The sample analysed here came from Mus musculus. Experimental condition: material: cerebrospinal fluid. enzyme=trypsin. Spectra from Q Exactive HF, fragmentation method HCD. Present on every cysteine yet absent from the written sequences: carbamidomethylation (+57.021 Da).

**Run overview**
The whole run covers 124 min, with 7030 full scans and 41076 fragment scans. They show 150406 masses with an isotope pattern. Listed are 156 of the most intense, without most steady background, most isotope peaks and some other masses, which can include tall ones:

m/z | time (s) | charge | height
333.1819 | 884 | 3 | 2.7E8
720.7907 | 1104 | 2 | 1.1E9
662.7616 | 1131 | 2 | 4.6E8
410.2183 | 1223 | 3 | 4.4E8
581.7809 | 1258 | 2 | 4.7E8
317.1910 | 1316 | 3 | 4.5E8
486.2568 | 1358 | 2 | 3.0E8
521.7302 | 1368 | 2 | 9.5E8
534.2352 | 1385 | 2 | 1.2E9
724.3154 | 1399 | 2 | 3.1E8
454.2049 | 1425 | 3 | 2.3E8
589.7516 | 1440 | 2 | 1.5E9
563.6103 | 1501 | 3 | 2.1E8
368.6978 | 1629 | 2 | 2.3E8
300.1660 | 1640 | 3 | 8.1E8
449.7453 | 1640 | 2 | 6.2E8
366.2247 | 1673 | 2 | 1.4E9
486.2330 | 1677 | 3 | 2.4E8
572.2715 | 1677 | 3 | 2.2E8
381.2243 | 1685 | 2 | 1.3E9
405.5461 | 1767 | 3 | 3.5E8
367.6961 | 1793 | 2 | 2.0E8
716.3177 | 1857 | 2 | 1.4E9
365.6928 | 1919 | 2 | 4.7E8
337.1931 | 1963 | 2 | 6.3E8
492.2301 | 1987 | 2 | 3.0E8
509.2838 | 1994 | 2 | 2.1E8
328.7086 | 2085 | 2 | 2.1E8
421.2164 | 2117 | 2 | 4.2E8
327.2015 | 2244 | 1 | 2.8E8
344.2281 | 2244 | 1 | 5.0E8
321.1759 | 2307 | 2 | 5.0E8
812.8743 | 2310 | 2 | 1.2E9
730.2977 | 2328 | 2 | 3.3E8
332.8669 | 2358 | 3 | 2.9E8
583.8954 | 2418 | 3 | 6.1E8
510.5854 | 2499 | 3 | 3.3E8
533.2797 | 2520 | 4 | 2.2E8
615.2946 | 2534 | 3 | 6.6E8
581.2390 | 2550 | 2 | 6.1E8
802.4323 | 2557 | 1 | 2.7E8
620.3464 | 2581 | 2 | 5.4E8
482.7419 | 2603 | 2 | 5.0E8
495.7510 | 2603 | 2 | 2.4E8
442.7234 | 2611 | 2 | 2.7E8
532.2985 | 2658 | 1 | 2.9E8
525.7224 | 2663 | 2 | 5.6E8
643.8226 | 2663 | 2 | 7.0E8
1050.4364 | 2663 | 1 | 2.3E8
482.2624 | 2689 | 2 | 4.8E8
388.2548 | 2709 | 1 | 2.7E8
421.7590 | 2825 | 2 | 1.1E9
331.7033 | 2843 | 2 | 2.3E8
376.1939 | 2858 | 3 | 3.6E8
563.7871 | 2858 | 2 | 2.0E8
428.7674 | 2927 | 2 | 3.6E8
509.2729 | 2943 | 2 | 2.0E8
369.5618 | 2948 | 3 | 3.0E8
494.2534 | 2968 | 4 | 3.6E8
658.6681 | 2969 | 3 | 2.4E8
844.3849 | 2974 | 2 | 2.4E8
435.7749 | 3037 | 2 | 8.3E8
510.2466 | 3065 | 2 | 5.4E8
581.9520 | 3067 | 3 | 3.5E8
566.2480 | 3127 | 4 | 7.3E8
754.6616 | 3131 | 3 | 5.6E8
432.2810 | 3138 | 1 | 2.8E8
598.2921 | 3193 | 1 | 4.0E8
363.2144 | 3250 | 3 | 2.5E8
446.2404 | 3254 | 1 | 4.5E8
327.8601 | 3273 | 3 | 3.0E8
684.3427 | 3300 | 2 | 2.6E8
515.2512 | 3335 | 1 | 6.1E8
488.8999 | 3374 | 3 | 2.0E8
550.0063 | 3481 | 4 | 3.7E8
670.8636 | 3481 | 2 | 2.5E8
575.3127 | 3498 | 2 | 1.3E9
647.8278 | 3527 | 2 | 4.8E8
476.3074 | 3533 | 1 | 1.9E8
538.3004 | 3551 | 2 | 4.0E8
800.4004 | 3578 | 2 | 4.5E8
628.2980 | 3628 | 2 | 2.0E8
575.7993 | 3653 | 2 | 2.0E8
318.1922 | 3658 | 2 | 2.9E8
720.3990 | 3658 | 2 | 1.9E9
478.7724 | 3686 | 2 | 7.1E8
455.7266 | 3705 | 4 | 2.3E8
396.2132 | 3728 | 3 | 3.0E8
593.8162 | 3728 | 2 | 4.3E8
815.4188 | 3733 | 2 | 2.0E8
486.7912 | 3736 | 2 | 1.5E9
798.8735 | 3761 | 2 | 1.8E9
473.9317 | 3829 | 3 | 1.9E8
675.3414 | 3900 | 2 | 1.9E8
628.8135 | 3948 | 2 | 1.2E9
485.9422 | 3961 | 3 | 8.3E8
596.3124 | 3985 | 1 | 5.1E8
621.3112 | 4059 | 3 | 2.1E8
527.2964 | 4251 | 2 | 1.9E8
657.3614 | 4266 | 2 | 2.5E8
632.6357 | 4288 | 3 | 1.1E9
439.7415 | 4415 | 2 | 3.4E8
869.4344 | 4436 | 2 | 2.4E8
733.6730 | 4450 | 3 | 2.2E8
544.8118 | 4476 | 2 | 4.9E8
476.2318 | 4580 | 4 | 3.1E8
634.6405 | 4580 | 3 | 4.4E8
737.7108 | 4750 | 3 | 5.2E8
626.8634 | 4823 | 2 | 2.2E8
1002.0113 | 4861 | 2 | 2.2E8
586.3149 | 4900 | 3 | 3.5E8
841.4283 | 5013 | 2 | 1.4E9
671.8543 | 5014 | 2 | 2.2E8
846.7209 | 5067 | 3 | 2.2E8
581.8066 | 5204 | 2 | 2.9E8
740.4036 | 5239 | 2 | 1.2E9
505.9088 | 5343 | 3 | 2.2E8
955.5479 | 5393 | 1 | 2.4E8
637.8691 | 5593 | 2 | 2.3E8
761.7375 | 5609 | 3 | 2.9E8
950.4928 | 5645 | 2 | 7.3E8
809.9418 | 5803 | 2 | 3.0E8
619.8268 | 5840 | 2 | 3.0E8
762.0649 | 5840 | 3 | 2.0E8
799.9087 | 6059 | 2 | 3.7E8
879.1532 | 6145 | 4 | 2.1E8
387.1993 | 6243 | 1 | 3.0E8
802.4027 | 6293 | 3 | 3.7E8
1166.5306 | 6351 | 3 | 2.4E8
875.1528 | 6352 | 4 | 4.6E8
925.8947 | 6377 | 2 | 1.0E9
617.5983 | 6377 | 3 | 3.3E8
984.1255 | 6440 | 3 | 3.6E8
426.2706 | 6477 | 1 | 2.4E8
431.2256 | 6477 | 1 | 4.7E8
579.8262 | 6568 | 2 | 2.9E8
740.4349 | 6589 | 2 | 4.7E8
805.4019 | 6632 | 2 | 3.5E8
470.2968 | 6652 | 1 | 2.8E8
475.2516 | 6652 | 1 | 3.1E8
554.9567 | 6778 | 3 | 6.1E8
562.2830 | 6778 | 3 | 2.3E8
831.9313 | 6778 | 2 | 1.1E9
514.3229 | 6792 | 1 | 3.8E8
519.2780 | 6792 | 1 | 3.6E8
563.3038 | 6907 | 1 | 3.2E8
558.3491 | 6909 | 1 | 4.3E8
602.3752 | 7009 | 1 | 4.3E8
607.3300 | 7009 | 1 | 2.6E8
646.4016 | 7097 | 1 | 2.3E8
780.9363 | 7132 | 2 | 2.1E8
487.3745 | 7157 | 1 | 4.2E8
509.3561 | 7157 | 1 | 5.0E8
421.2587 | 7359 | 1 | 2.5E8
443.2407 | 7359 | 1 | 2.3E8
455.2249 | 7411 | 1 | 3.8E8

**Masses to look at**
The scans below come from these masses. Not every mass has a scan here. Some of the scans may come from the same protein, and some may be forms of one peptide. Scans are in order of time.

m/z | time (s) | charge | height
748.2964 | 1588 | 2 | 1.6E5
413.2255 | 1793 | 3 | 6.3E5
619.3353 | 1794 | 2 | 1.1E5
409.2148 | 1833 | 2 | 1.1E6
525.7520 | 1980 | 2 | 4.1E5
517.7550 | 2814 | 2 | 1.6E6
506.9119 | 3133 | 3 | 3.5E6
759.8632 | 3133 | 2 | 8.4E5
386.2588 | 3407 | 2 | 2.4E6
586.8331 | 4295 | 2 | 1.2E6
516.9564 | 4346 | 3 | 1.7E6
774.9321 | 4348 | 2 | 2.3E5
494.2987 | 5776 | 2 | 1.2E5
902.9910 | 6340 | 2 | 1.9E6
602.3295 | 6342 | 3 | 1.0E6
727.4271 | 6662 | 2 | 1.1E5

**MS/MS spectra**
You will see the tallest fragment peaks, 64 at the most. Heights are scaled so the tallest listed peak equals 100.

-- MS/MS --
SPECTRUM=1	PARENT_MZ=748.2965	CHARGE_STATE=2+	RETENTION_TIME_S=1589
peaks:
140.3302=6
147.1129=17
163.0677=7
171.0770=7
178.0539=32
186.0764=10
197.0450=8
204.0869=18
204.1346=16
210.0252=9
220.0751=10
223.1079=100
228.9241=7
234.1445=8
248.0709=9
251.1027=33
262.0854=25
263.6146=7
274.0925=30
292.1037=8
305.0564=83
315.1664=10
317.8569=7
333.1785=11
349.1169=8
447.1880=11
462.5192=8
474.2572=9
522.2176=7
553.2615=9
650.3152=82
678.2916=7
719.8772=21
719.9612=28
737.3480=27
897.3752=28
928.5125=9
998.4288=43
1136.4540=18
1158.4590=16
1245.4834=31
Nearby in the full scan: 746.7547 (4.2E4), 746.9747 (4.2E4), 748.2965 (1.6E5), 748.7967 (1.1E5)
Identified fragments: 147.11 is y1, 204.13 is y2, 220.08 is int(SC-CO), 223.11 is a2, 248.07 is int(SC), 251.10 is b2, 262.09 is int(CT), 315.17 is y3-H2O, 333.18 is y3, 349.12 is int(SCT), 447.19 is int(PGYE), 553.26 is y5, 650.32 is y6, 737.35 is y7, 897.38 is y8, 998.43 is y9, 1158.46 is y10, 1245.48 is y11
Peptide candidates:
  SYSCTCSPGYEGK	99%

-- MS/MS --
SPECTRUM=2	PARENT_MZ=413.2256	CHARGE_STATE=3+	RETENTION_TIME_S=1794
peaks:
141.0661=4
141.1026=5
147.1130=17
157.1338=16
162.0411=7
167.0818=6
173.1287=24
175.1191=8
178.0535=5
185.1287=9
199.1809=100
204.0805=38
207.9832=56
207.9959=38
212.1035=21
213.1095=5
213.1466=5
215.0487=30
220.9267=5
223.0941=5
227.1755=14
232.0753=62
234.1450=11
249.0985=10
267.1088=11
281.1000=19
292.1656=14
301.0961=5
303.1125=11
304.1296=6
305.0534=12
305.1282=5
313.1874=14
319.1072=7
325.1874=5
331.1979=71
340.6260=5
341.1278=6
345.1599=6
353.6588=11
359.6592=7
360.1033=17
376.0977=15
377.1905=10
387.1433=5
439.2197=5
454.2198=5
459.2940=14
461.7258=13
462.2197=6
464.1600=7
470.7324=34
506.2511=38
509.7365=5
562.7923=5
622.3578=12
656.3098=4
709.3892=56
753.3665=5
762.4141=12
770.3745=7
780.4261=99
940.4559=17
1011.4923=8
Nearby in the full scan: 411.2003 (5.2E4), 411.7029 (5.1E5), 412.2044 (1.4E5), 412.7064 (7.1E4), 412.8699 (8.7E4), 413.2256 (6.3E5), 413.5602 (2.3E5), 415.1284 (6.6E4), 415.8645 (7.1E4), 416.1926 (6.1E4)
Identified fragments: 147.11 is y1, 157.13 is int(IA-CO), 185.13 is int(IA), 199.18 is a2, 204.08 is int(AC-CO), 227.18 is b2, 232.08 is int(AC), 234.15 is y2, 292.17 is int(YK), 301.10 is int(CAS-H2O), 303.11 is int(ACA), 313.19 is y3-H2O, 319.11 is int(CAS), 331.20 is y3, 345.16 is int(IAC), 459.29 is y4, 461.73 is y8-H2O^2+, 462.22 is y8-NH3^2+, 470.73 is y8^2+, 506.25 is y9^2+, 562.79 is y10^2+, 622.36 is y5, 709.39 is y6, 762.41 is y7-H2O, 780.43 is y7, 940.46 is y8, 1011.49 is y9
Peptide candidates:
  IIACASYKPSK	99%

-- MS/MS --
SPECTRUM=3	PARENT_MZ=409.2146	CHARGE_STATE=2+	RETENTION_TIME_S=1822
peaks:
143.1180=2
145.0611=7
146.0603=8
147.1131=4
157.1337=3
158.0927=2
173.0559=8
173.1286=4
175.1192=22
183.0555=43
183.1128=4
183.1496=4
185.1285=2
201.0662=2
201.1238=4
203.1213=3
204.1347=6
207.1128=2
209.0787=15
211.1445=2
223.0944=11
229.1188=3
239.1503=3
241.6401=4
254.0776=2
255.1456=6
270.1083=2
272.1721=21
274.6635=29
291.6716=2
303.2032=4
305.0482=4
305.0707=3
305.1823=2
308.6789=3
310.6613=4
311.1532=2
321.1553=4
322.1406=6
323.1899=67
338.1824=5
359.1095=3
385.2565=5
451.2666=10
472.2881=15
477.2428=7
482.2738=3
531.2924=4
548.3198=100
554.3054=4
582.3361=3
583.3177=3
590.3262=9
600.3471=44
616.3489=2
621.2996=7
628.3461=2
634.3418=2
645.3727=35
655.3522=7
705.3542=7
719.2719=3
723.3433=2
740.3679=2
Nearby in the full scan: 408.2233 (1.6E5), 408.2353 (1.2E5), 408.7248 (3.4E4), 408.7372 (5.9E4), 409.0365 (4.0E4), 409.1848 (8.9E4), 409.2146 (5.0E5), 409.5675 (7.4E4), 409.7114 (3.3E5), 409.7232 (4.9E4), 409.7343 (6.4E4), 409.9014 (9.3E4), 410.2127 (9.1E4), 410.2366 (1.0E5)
Identified fragments: 145.06 is a2, 158.09 is y1-NH3, 173.06 is b2, 175.12 is y1, 183.15 is int(PI-CO), 211.14 is int(PI), 270.11 is b3, 274.66 is y4^2+, 321.16 is y2-NH3, 323.19 is y5^2+, 338.18 is y2, 451.27 is y3, 531.29 is y4-NH3, 548.32 is y4, 628.35 is y5-NH3, 645.37 is y5
Peptide candidates:
  GDPPIYR	95%

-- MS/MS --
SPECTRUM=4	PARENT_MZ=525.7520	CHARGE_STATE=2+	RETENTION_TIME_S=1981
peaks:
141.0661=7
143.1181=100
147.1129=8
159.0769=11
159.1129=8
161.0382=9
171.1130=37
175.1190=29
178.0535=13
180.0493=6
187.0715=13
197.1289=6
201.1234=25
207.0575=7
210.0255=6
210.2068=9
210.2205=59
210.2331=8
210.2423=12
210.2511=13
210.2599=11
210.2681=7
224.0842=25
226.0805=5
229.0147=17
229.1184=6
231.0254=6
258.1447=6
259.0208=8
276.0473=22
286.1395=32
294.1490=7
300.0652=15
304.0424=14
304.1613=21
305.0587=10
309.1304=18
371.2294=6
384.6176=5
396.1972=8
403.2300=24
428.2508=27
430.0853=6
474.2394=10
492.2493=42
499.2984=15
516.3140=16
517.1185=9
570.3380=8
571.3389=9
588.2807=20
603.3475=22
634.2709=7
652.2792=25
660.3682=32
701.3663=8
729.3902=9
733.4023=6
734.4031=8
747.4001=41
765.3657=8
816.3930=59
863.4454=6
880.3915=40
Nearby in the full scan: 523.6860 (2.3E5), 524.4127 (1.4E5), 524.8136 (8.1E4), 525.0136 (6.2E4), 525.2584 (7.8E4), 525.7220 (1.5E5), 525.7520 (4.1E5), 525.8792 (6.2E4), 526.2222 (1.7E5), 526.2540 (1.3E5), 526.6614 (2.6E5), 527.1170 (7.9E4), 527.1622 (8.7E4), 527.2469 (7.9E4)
Identified fragments: 143.12 is a2, 147.11 is y1, 171.11 is b2, 258.14 is a3, 286.14 is b3, 294.15 is y2, 428.25 is y4-CH4SO, 474.24 is y4-H2O, 492.25 is y4, 588.28 is y5-CH4SO, 634.27 is y5-H2O, 652.28 is y5, 701.37 is y6-CH4SO, 765.37 is y6, 816.39 is y7-CH4SO, 880.39 is y7
Peptide candidates:
  AVDICPTM(ox)K	99%

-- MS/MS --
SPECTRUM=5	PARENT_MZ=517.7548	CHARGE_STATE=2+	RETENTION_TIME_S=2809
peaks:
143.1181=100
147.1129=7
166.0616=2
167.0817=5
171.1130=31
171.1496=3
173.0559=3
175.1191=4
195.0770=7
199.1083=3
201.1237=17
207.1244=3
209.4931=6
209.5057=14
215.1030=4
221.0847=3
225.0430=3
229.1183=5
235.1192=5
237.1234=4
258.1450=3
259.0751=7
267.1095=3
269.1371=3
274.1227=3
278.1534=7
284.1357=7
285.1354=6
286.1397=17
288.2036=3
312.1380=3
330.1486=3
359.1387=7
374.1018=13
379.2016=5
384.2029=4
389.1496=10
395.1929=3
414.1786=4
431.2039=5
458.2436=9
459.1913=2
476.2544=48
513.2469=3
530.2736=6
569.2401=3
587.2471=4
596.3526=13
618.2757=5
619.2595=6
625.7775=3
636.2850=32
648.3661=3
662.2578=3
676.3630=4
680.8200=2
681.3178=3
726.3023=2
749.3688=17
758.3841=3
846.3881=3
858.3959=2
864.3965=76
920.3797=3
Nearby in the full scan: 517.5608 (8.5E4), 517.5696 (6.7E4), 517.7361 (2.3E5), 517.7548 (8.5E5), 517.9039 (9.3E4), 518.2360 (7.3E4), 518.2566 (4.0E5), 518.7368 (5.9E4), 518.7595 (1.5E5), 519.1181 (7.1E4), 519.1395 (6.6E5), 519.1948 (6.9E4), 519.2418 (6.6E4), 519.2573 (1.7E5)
Against scan 4, the neutral mass is about 15.99 Da lighter. Recurring here: that scan's b2, b3 and y1. Moved by the same mass: that scan's y2 to 278.15, y4 to 476.25, y5 to 636.29, y6 to 749.37, y7 to 864.40.
Identified fragments: 143.12 is a2, 147.11 is y1, 171.11 is b2, 199.11 is int(PT), 201.12 is int(DI-CO), 215.10 is int(VD), 229.12 is int(DI), 258.15 is a3, 274.12 is int(IC), 278.15 is y2, 286.14 is b3, 312.14 is int(PTM-H2O), 330.15 is int(PTM), 359.14 is int(CPT), 379.20 is y3, 389.15 is int(DIC), 458.24 is y4-H2O, 476.25 is y4, 618.28 is y5-H2O, 619.26 is y5-NH3, 636.29 is y5, 749.37 is y6, 846.39 is y7-H2O, 864.40 is y7
Peptide candidates:
  AVDICPTMK	99%

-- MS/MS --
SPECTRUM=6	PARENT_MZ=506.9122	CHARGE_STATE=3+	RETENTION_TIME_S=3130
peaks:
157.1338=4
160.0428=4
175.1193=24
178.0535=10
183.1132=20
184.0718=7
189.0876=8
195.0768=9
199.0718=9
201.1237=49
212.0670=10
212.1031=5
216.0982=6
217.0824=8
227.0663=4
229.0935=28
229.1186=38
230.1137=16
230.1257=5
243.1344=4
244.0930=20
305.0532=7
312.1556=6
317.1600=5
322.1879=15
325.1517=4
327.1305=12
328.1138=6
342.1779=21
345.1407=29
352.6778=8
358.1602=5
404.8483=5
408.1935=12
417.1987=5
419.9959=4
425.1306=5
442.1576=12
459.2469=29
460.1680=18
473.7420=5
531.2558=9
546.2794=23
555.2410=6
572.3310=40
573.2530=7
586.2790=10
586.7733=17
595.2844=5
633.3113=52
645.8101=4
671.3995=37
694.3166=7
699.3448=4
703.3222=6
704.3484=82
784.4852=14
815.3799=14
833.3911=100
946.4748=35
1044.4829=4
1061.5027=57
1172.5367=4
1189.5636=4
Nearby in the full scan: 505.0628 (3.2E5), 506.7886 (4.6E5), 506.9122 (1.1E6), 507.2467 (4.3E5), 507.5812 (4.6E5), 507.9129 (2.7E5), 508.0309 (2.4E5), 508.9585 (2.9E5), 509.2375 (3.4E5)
Identified fragments: 175.12 is y1, 189.09 is int(DT-CO), 199.07 is int(DT-H2O), 201.12 is a2, 212.10 is int(TQ-H2O), 216.10 is int(QD-CO), 217.08 is int(DT), 229.12 is b2, 230.11 is int(TQ), 230.13 is y3^2+, 243.13 is int(IE), 244.09 is int(QD), 312.16 is b3-H2O, 317.16 is y5^2+, 322.19 is y2, 327.13 is int(DTQ-H2O), 345.14 is int(DTQ), 352.68 is y6^2+, 358.16 is int(DIE), 408.19 is y7-H2O^2+, 417.20 is y7^2+, 459.25 is y3, 460.17 is int(DTQD), 473.74 is y8^2+, 531.26 is y9^2+, 546.28 is y4, 555.24 is b5-H2O, 573.25 is b5, 586.28 is y10-H2O^2+, 586.77 is y10-NH3^2+, 595.28 is y10^2+, 633.31 is y5, 645.81 is y11^2+, 694.32 is y12-H2O^2+, 703.32 is y12^2+, 704.35 is y6, 815.38 is b7, 833.39 is y7, 946.47 is y8, 1044.48 is y9-NH3, 1061.50 is y9, 1172.54 is y10-NH3, 1189.56 is y10
Peptide candidates:
  IDTQDIEASSHFR	99%

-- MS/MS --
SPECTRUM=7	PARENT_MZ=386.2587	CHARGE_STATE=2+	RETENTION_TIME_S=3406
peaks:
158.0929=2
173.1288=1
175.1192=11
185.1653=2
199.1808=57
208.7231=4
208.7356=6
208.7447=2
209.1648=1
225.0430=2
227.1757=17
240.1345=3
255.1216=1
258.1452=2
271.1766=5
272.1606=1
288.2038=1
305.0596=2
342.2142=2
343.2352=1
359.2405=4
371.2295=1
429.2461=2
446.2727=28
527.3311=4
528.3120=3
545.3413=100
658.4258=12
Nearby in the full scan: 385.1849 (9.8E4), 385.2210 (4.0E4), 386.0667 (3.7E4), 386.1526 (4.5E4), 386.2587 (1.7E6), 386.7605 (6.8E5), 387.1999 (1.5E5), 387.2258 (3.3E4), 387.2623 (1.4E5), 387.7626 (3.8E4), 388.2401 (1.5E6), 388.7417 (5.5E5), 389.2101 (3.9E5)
Identified fragments: 158.09 is y1-NH3, 175.12 is y1, 199.18 is a2, 209.16 is b2-H2O, 227.18 is b2, 240.13 is int(VSA-H2O), 258.15 is int(VSA), 271.18 is y2-NH3, 272.16 is int(SAL), 288.20 is y2, 342.21 is y3-NH3, 359.24 is y3, 371.23 is int(IVSA), 429.25 is y4-NH3, 446.27 is y4, 527.33 is y5-H2O, 528.31 is y5-NH3, 545.34 is y5, 658.43 is y6
Peptide candidates:
  LIVSALR	99%

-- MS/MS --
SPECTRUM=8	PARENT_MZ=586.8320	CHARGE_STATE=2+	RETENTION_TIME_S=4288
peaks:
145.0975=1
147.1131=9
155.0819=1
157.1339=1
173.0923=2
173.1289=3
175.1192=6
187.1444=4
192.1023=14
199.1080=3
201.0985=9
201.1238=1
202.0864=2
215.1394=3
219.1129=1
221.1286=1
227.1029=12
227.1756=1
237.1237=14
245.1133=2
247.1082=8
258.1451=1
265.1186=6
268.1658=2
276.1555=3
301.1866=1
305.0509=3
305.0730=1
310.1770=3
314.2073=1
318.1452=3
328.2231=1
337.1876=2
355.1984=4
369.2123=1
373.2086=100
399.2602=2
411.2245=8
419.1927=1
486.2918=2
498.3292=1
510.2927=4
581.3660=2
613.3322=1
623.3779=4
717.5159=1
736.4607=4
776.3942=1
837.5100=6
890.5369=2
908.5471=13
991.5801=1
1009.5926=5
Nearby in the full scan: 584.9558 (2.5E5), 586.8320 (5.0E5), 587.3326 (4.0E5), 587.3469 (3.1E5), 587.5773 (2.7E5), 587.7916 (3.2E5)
Identified fragments: 147.11 is y1, 237.12 is a2, 247.11 is b2-H2O, 265.12 is b2, 310.18 is y2, 314.21 is int(LVT), 318.15 is b3-H2O, 328.22 is int(TLL), 399.26 is int(ATLL), 411.22 is y3, 419.19 is b4-H2O, 510.29 is y4, 623.38 is y5, 736.46 is y6, 837.51 is y7, 890.54 is y8-H2O, 908.55 is y8, 991.58 is y9-H2O, 1009.59 is y9
Peptide candidates:
  YTATLLVTYK	99%

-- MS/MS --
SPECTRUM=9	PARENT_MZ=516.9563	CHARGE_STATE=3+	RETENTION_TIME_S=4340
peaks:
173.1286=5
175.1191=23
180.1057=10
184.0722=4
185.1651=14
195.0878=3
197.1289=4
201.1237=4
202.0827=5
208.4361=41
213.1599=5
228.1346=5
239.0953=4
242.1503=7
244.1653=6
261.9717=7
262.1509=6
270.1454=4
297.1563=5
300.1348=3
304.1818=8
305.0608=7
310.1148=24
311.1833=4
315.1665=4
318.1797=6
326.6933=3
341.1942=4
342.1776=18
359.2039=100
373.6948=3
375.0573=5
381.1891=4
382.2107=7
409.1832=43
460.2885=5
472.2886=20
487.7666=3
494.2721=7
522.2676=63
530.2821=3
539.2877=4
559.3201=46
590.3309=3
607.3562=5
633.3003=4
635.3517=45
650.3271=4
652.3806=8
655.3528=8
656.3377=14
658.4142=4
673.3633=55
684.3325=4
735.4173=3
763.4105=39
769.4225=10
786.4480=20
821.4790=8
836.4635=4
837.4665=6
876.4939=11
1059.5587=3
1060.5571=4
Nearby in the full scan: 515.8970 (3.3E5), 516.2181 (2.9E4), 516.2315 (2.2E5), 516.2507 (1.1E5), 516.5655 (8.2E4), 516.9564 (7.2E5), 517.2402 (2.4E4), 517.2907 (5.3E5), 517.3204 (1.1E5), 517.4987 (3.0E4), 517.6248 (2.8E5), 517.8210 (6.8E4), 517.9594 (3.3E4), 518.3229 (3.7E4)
Identified fragments: 173.13 is int(SI-CO), 175.12 is y1, 180.11 is y3^2+, 184.07 is int(NS-H2O), 185.17 is int(VI-CO), 195.09 is int(GH), 201.12 is int(SI), 202.08 is int(NS), 213.16 is int(VI), 228.13 is y4-NH3^2+, 242.15 is int(LQ), 262.15 is y2, 297.16 is int(LNS-H2O), 310.11 is b3, 315.17 is int(LNS), 318.18 is b6^2+, 341.19 is y3-H2O, 342.18 is y3-NH3, 359.20 is y3, 373.69 is b7-NH3^2+, 381.19 is a4, 382.21 is b7^2+, 409.18 is b4, 472.29 is y4, 494.27 is a5, 522.27 is b5, 530.28 is b10-H2O^2+, 539.29 is b10^2+, 559.32 is y5, 607.36 is a6, 635.35 is b6, 655.35 is y6-H2O, 656.34 is y6-NH3, 673.36 is y6, 735.42 is a7, 763.41 is b7, 769.42 is y7-NH3, 786.45 is y7, 876.49 is b8, 1059.56 is b10-H2O, 1060.56 is b10-H2O 13C
Peptide candidates:
  DGHVILQLNSIPSR	99%

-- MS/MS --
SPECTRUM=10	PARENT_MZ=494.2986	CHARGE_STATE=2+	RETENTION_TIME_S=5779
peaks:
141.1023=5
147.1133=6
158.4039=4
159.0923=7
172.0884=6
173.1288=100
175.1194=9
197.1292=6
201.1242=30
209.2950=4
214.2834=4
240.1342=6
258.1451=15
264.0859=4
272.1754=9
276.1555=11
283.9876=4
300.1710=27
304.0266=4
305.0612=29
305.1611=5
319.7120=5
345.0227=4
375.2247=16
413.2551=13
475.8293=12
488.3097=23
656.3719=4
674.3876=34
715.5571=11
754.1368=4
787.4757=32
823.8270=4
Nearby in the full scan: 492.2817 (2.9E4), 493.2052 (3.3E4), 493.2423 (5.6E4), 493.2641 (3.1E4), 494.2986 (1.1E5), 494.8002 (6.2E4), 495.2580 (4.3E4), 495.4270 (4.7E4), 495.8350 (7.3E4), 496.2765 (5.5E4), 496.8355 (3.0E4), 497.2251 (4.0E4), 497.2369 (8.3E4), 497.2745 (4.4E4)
Identified fragments: 147.11 is y1, 159.09 is immonium W, 173.13 is a2, 201.12 is b2, 258.15 is y2-H2O, 272.18 is int(LW-CO), 276.16 is y2, 300.17 is int(LW), 375.22 is y3, 413.26 is int(LLW), 488.31 is y4, 656.37 is y5-H2O, 674.39 is y5, 787.48 is y6
Peptide candidates:
  SLLWLVEK	99%

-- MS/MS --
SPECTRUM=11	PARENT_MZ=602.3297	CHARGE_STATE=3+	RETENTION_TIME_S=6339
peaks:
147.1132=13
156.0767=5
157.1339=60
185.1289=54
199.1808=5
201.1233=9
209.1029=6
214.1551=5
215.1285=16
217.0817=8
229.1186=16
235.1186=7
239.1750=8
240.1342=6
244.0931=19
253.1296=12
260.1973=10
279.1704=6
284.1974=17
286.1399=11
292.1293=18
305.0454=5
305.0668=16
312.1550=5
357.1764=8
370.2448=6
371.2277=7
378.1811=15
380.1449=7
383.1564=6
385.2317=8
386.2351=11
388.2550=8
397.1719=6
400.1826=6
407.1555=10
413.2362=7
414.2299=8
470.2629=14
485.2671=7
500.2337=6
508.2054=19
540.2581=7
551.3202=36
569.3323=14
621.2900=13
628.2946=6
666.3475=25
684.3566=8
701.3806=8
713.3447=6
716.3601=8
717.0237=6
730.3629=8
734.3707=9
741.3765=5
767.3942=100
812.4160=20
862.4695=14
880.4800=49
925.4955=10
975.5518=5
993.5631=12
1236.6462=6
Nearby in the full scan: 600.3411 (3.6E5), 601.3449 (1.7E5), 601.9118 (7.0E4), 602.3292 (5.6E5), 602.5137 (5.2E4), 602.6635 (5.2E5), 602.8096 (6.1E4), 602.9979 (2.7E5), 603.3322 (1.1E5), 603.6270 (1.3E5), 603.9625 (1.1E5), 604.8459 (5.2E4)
Identified fragments: 147.11 is y1, 157.13 is a2, 185.13 is b2, 201.12 is int(VE-CO), 217.08 is int(TD), 229.12 is int(VE), 244.09 is int(DQ), 260.20 is y2, 284.20 is b3, 286.14 is int(VEG), 292.13 is int(YQ), 357.18 is int(DQL), 370.24 is y3-H2O, 371.23 is y3-NH3, 380.14 is int(TDY), 388.26 is y3, 400.18 is int(GVDQ), 407.16 is int(DYQ), 413.24 is b4, 470.26 is b5, 508.21 is int(TDYQ), 551.32 is y4, 569.33 is b6, 666.35 is y5, 684.36 is b7, 767.39 is y6, 812.42 is b8, 862.47 is y7-H2O, 880.48 is y7, 925.50 is b9, 975.55 is y8-H2O, 993.56 is y8, 1236.65 is y10
Peptide candidates:
  ALVEGVDQLLTDYQIK	99%

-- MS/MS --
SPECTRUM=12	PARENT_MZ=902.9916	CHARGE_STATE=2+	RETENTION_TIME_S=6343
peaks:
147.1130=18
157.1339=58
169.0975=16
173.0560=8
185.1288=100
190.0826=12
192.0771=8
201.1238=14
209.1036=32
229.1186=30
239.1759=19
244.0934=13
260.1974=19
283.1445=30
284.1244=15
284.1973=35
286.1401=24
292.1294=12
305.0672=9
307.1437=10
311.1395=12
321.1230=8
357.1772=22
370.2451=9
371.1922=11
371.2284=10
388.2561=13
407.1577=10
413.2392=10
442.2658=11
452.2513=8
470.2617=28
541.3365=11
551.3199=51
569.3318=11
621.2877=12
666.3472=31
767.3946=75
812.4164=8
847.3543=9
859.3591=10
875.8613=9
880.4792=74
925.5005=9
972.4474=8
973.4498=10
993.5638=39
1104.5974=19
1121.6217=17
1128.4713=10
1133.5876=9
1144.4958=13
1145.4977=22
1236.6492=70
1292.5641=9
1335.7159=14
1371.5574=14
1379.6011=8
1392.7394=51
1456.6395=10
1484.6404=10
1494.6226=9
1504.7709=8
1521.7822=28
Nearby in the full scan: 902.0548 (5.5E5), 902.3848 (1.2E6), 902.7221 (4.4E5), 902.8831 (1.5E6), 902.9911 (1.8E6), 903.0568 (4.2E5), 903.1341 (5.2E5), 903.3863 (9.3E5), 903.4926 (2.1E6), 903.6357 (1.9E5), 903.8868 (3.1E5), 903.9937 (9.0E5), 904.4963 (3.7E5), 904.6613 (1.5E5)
Same neutral mass as scan 11, in a different charge state and at about the same time. Shared peaks include scan 11's y2, y3, y4, y5, y6, y7, y8 and y10.
Identified fragments: 147.11 is y1, 157.13 is a2, 185.13 is b2, 201.12 is int(VE-CO), 229.12 is int(VE), 244.09 is int(DQ), 260.20 is y2, 284.20 is b3, 286.14 is int(VEG), 292.13 is int(YQ), 357.18 is int(DQL), 370.25 is y3-H2O, 371.23 is y3-NH3, 388.26 is y3, 407.16 is int(DYQ), 413.24 is b4, 442.27 is a5, 452.25 is b5-H2O, 470.26 is b5, 541.34 is a6, 551.32 is y4, 569.33 is b6, 666.35 is y5, 767.39 is y6, 812.42 is b8, 880.48 is y7, 925.50 is b9, 993.56 is y8, 1104.60 is y9-NH3, 1121.62 is y9, 1236.65 is y10, 1335.72 is y11, 1392.74 is y12, 1521.78 is y13
Peptide candidates:
  ALVEGVDQLLTDYQIK	99%

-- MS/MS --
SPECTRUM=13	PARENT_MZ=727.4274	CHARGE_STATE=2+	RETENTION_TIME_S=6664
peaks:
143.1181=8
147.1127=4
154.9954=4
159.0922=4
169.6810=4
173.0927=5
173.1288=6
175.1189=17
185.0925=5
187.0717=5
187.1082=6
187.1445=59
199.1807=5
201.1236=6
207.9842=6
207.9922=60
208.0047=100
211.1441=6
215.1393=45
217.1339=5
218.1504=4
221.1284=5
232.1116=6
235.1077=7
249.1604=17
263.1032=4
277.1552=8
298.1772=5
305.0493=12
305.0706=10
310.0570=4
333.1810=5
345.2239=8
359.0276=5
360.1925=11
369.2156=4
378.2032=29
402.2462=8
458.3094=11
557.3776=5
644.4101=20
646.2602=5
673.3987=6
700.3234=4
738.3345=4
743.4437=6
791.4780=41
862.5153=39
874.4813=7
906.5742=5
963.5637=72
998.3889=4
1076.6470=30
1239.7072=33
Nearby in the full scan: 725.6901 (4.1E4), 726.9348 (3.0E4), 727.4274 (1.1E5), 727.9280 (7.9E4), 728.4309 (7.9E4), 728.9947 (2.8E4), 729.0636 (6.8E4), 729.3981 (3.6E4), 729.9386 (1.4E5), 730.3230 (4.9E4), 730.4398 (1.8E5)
Identified fragments: 173.09 is int(TA), 175.12 is y1, 187.11 is int(SV), 187.14 is a2, 215.14 is b2, 235.11 is int(FS), 249.16 is int(LY-CO), 277.16 is int(LY), 345.22 is y3, 360.19 is b3-H2O, 378.20 is b3, 458.31 is y4, 557.38 is y5, 644.41 is y6, 791.48 is y7, 862.52 is y8, 963.56 is y9, 1076.65 is y10, 1239.71 is y11
Peptide candidates:
  TLYLTAFSVIGIR	99%

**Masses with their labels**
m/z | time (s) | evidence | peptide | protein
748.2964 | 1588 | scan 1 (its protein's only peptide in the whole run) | SYSCTCSPGYEGK | Proz (rests on one peptide)
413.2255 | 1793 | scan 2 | IIACASYKPSK | C5
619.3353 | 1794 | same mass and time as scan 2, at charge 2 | IIACASYKPSK | C5
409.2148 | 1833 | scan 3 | GDPPIYR | C5
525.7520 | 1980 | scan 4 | AVDICPTM(ox)K | C5
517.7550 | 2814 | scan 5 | AVDICPTMK | C5
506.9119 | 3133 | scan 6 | IDTQDIEASSHFR | C5
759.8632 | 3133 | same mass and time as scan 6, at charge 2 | IDTQDIEASSHFR | C5
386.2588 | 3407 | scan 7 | LIVSALR | C5 (or a close relative)
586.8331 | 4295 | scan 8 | YTATLLVTYK | C5
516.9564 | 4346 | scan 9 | DGHVILQLNSIPSR | C5
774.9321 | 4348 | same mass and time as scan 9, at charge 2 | DGHVILQLNSIPSR | C5
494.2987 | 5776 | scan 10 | SLLWLVEK | C5
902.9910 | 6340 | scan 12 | ALVEGVDQLLTDYQIK | C5
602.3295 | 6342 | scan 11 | ALVEGVDQLLTDYQIK | C5
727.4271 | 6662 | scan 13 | TLYLTAFSVIGIR | C5

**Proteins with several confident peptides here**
- Scans 2, 3, 4, 5, 6, 7, 8, 9, 10, 11, 12 and 13: 10 peptides of Complement C5 (C5, P06684). These scans cover residues 1107-1114, 1145-1157, 1159-1167, 1211-1217, 1224-1230, 1385-1397, 1406-1416, 1445-1474 and 1581-1590 of its 1680 residues. 1 of the peptides could also come from a close relative.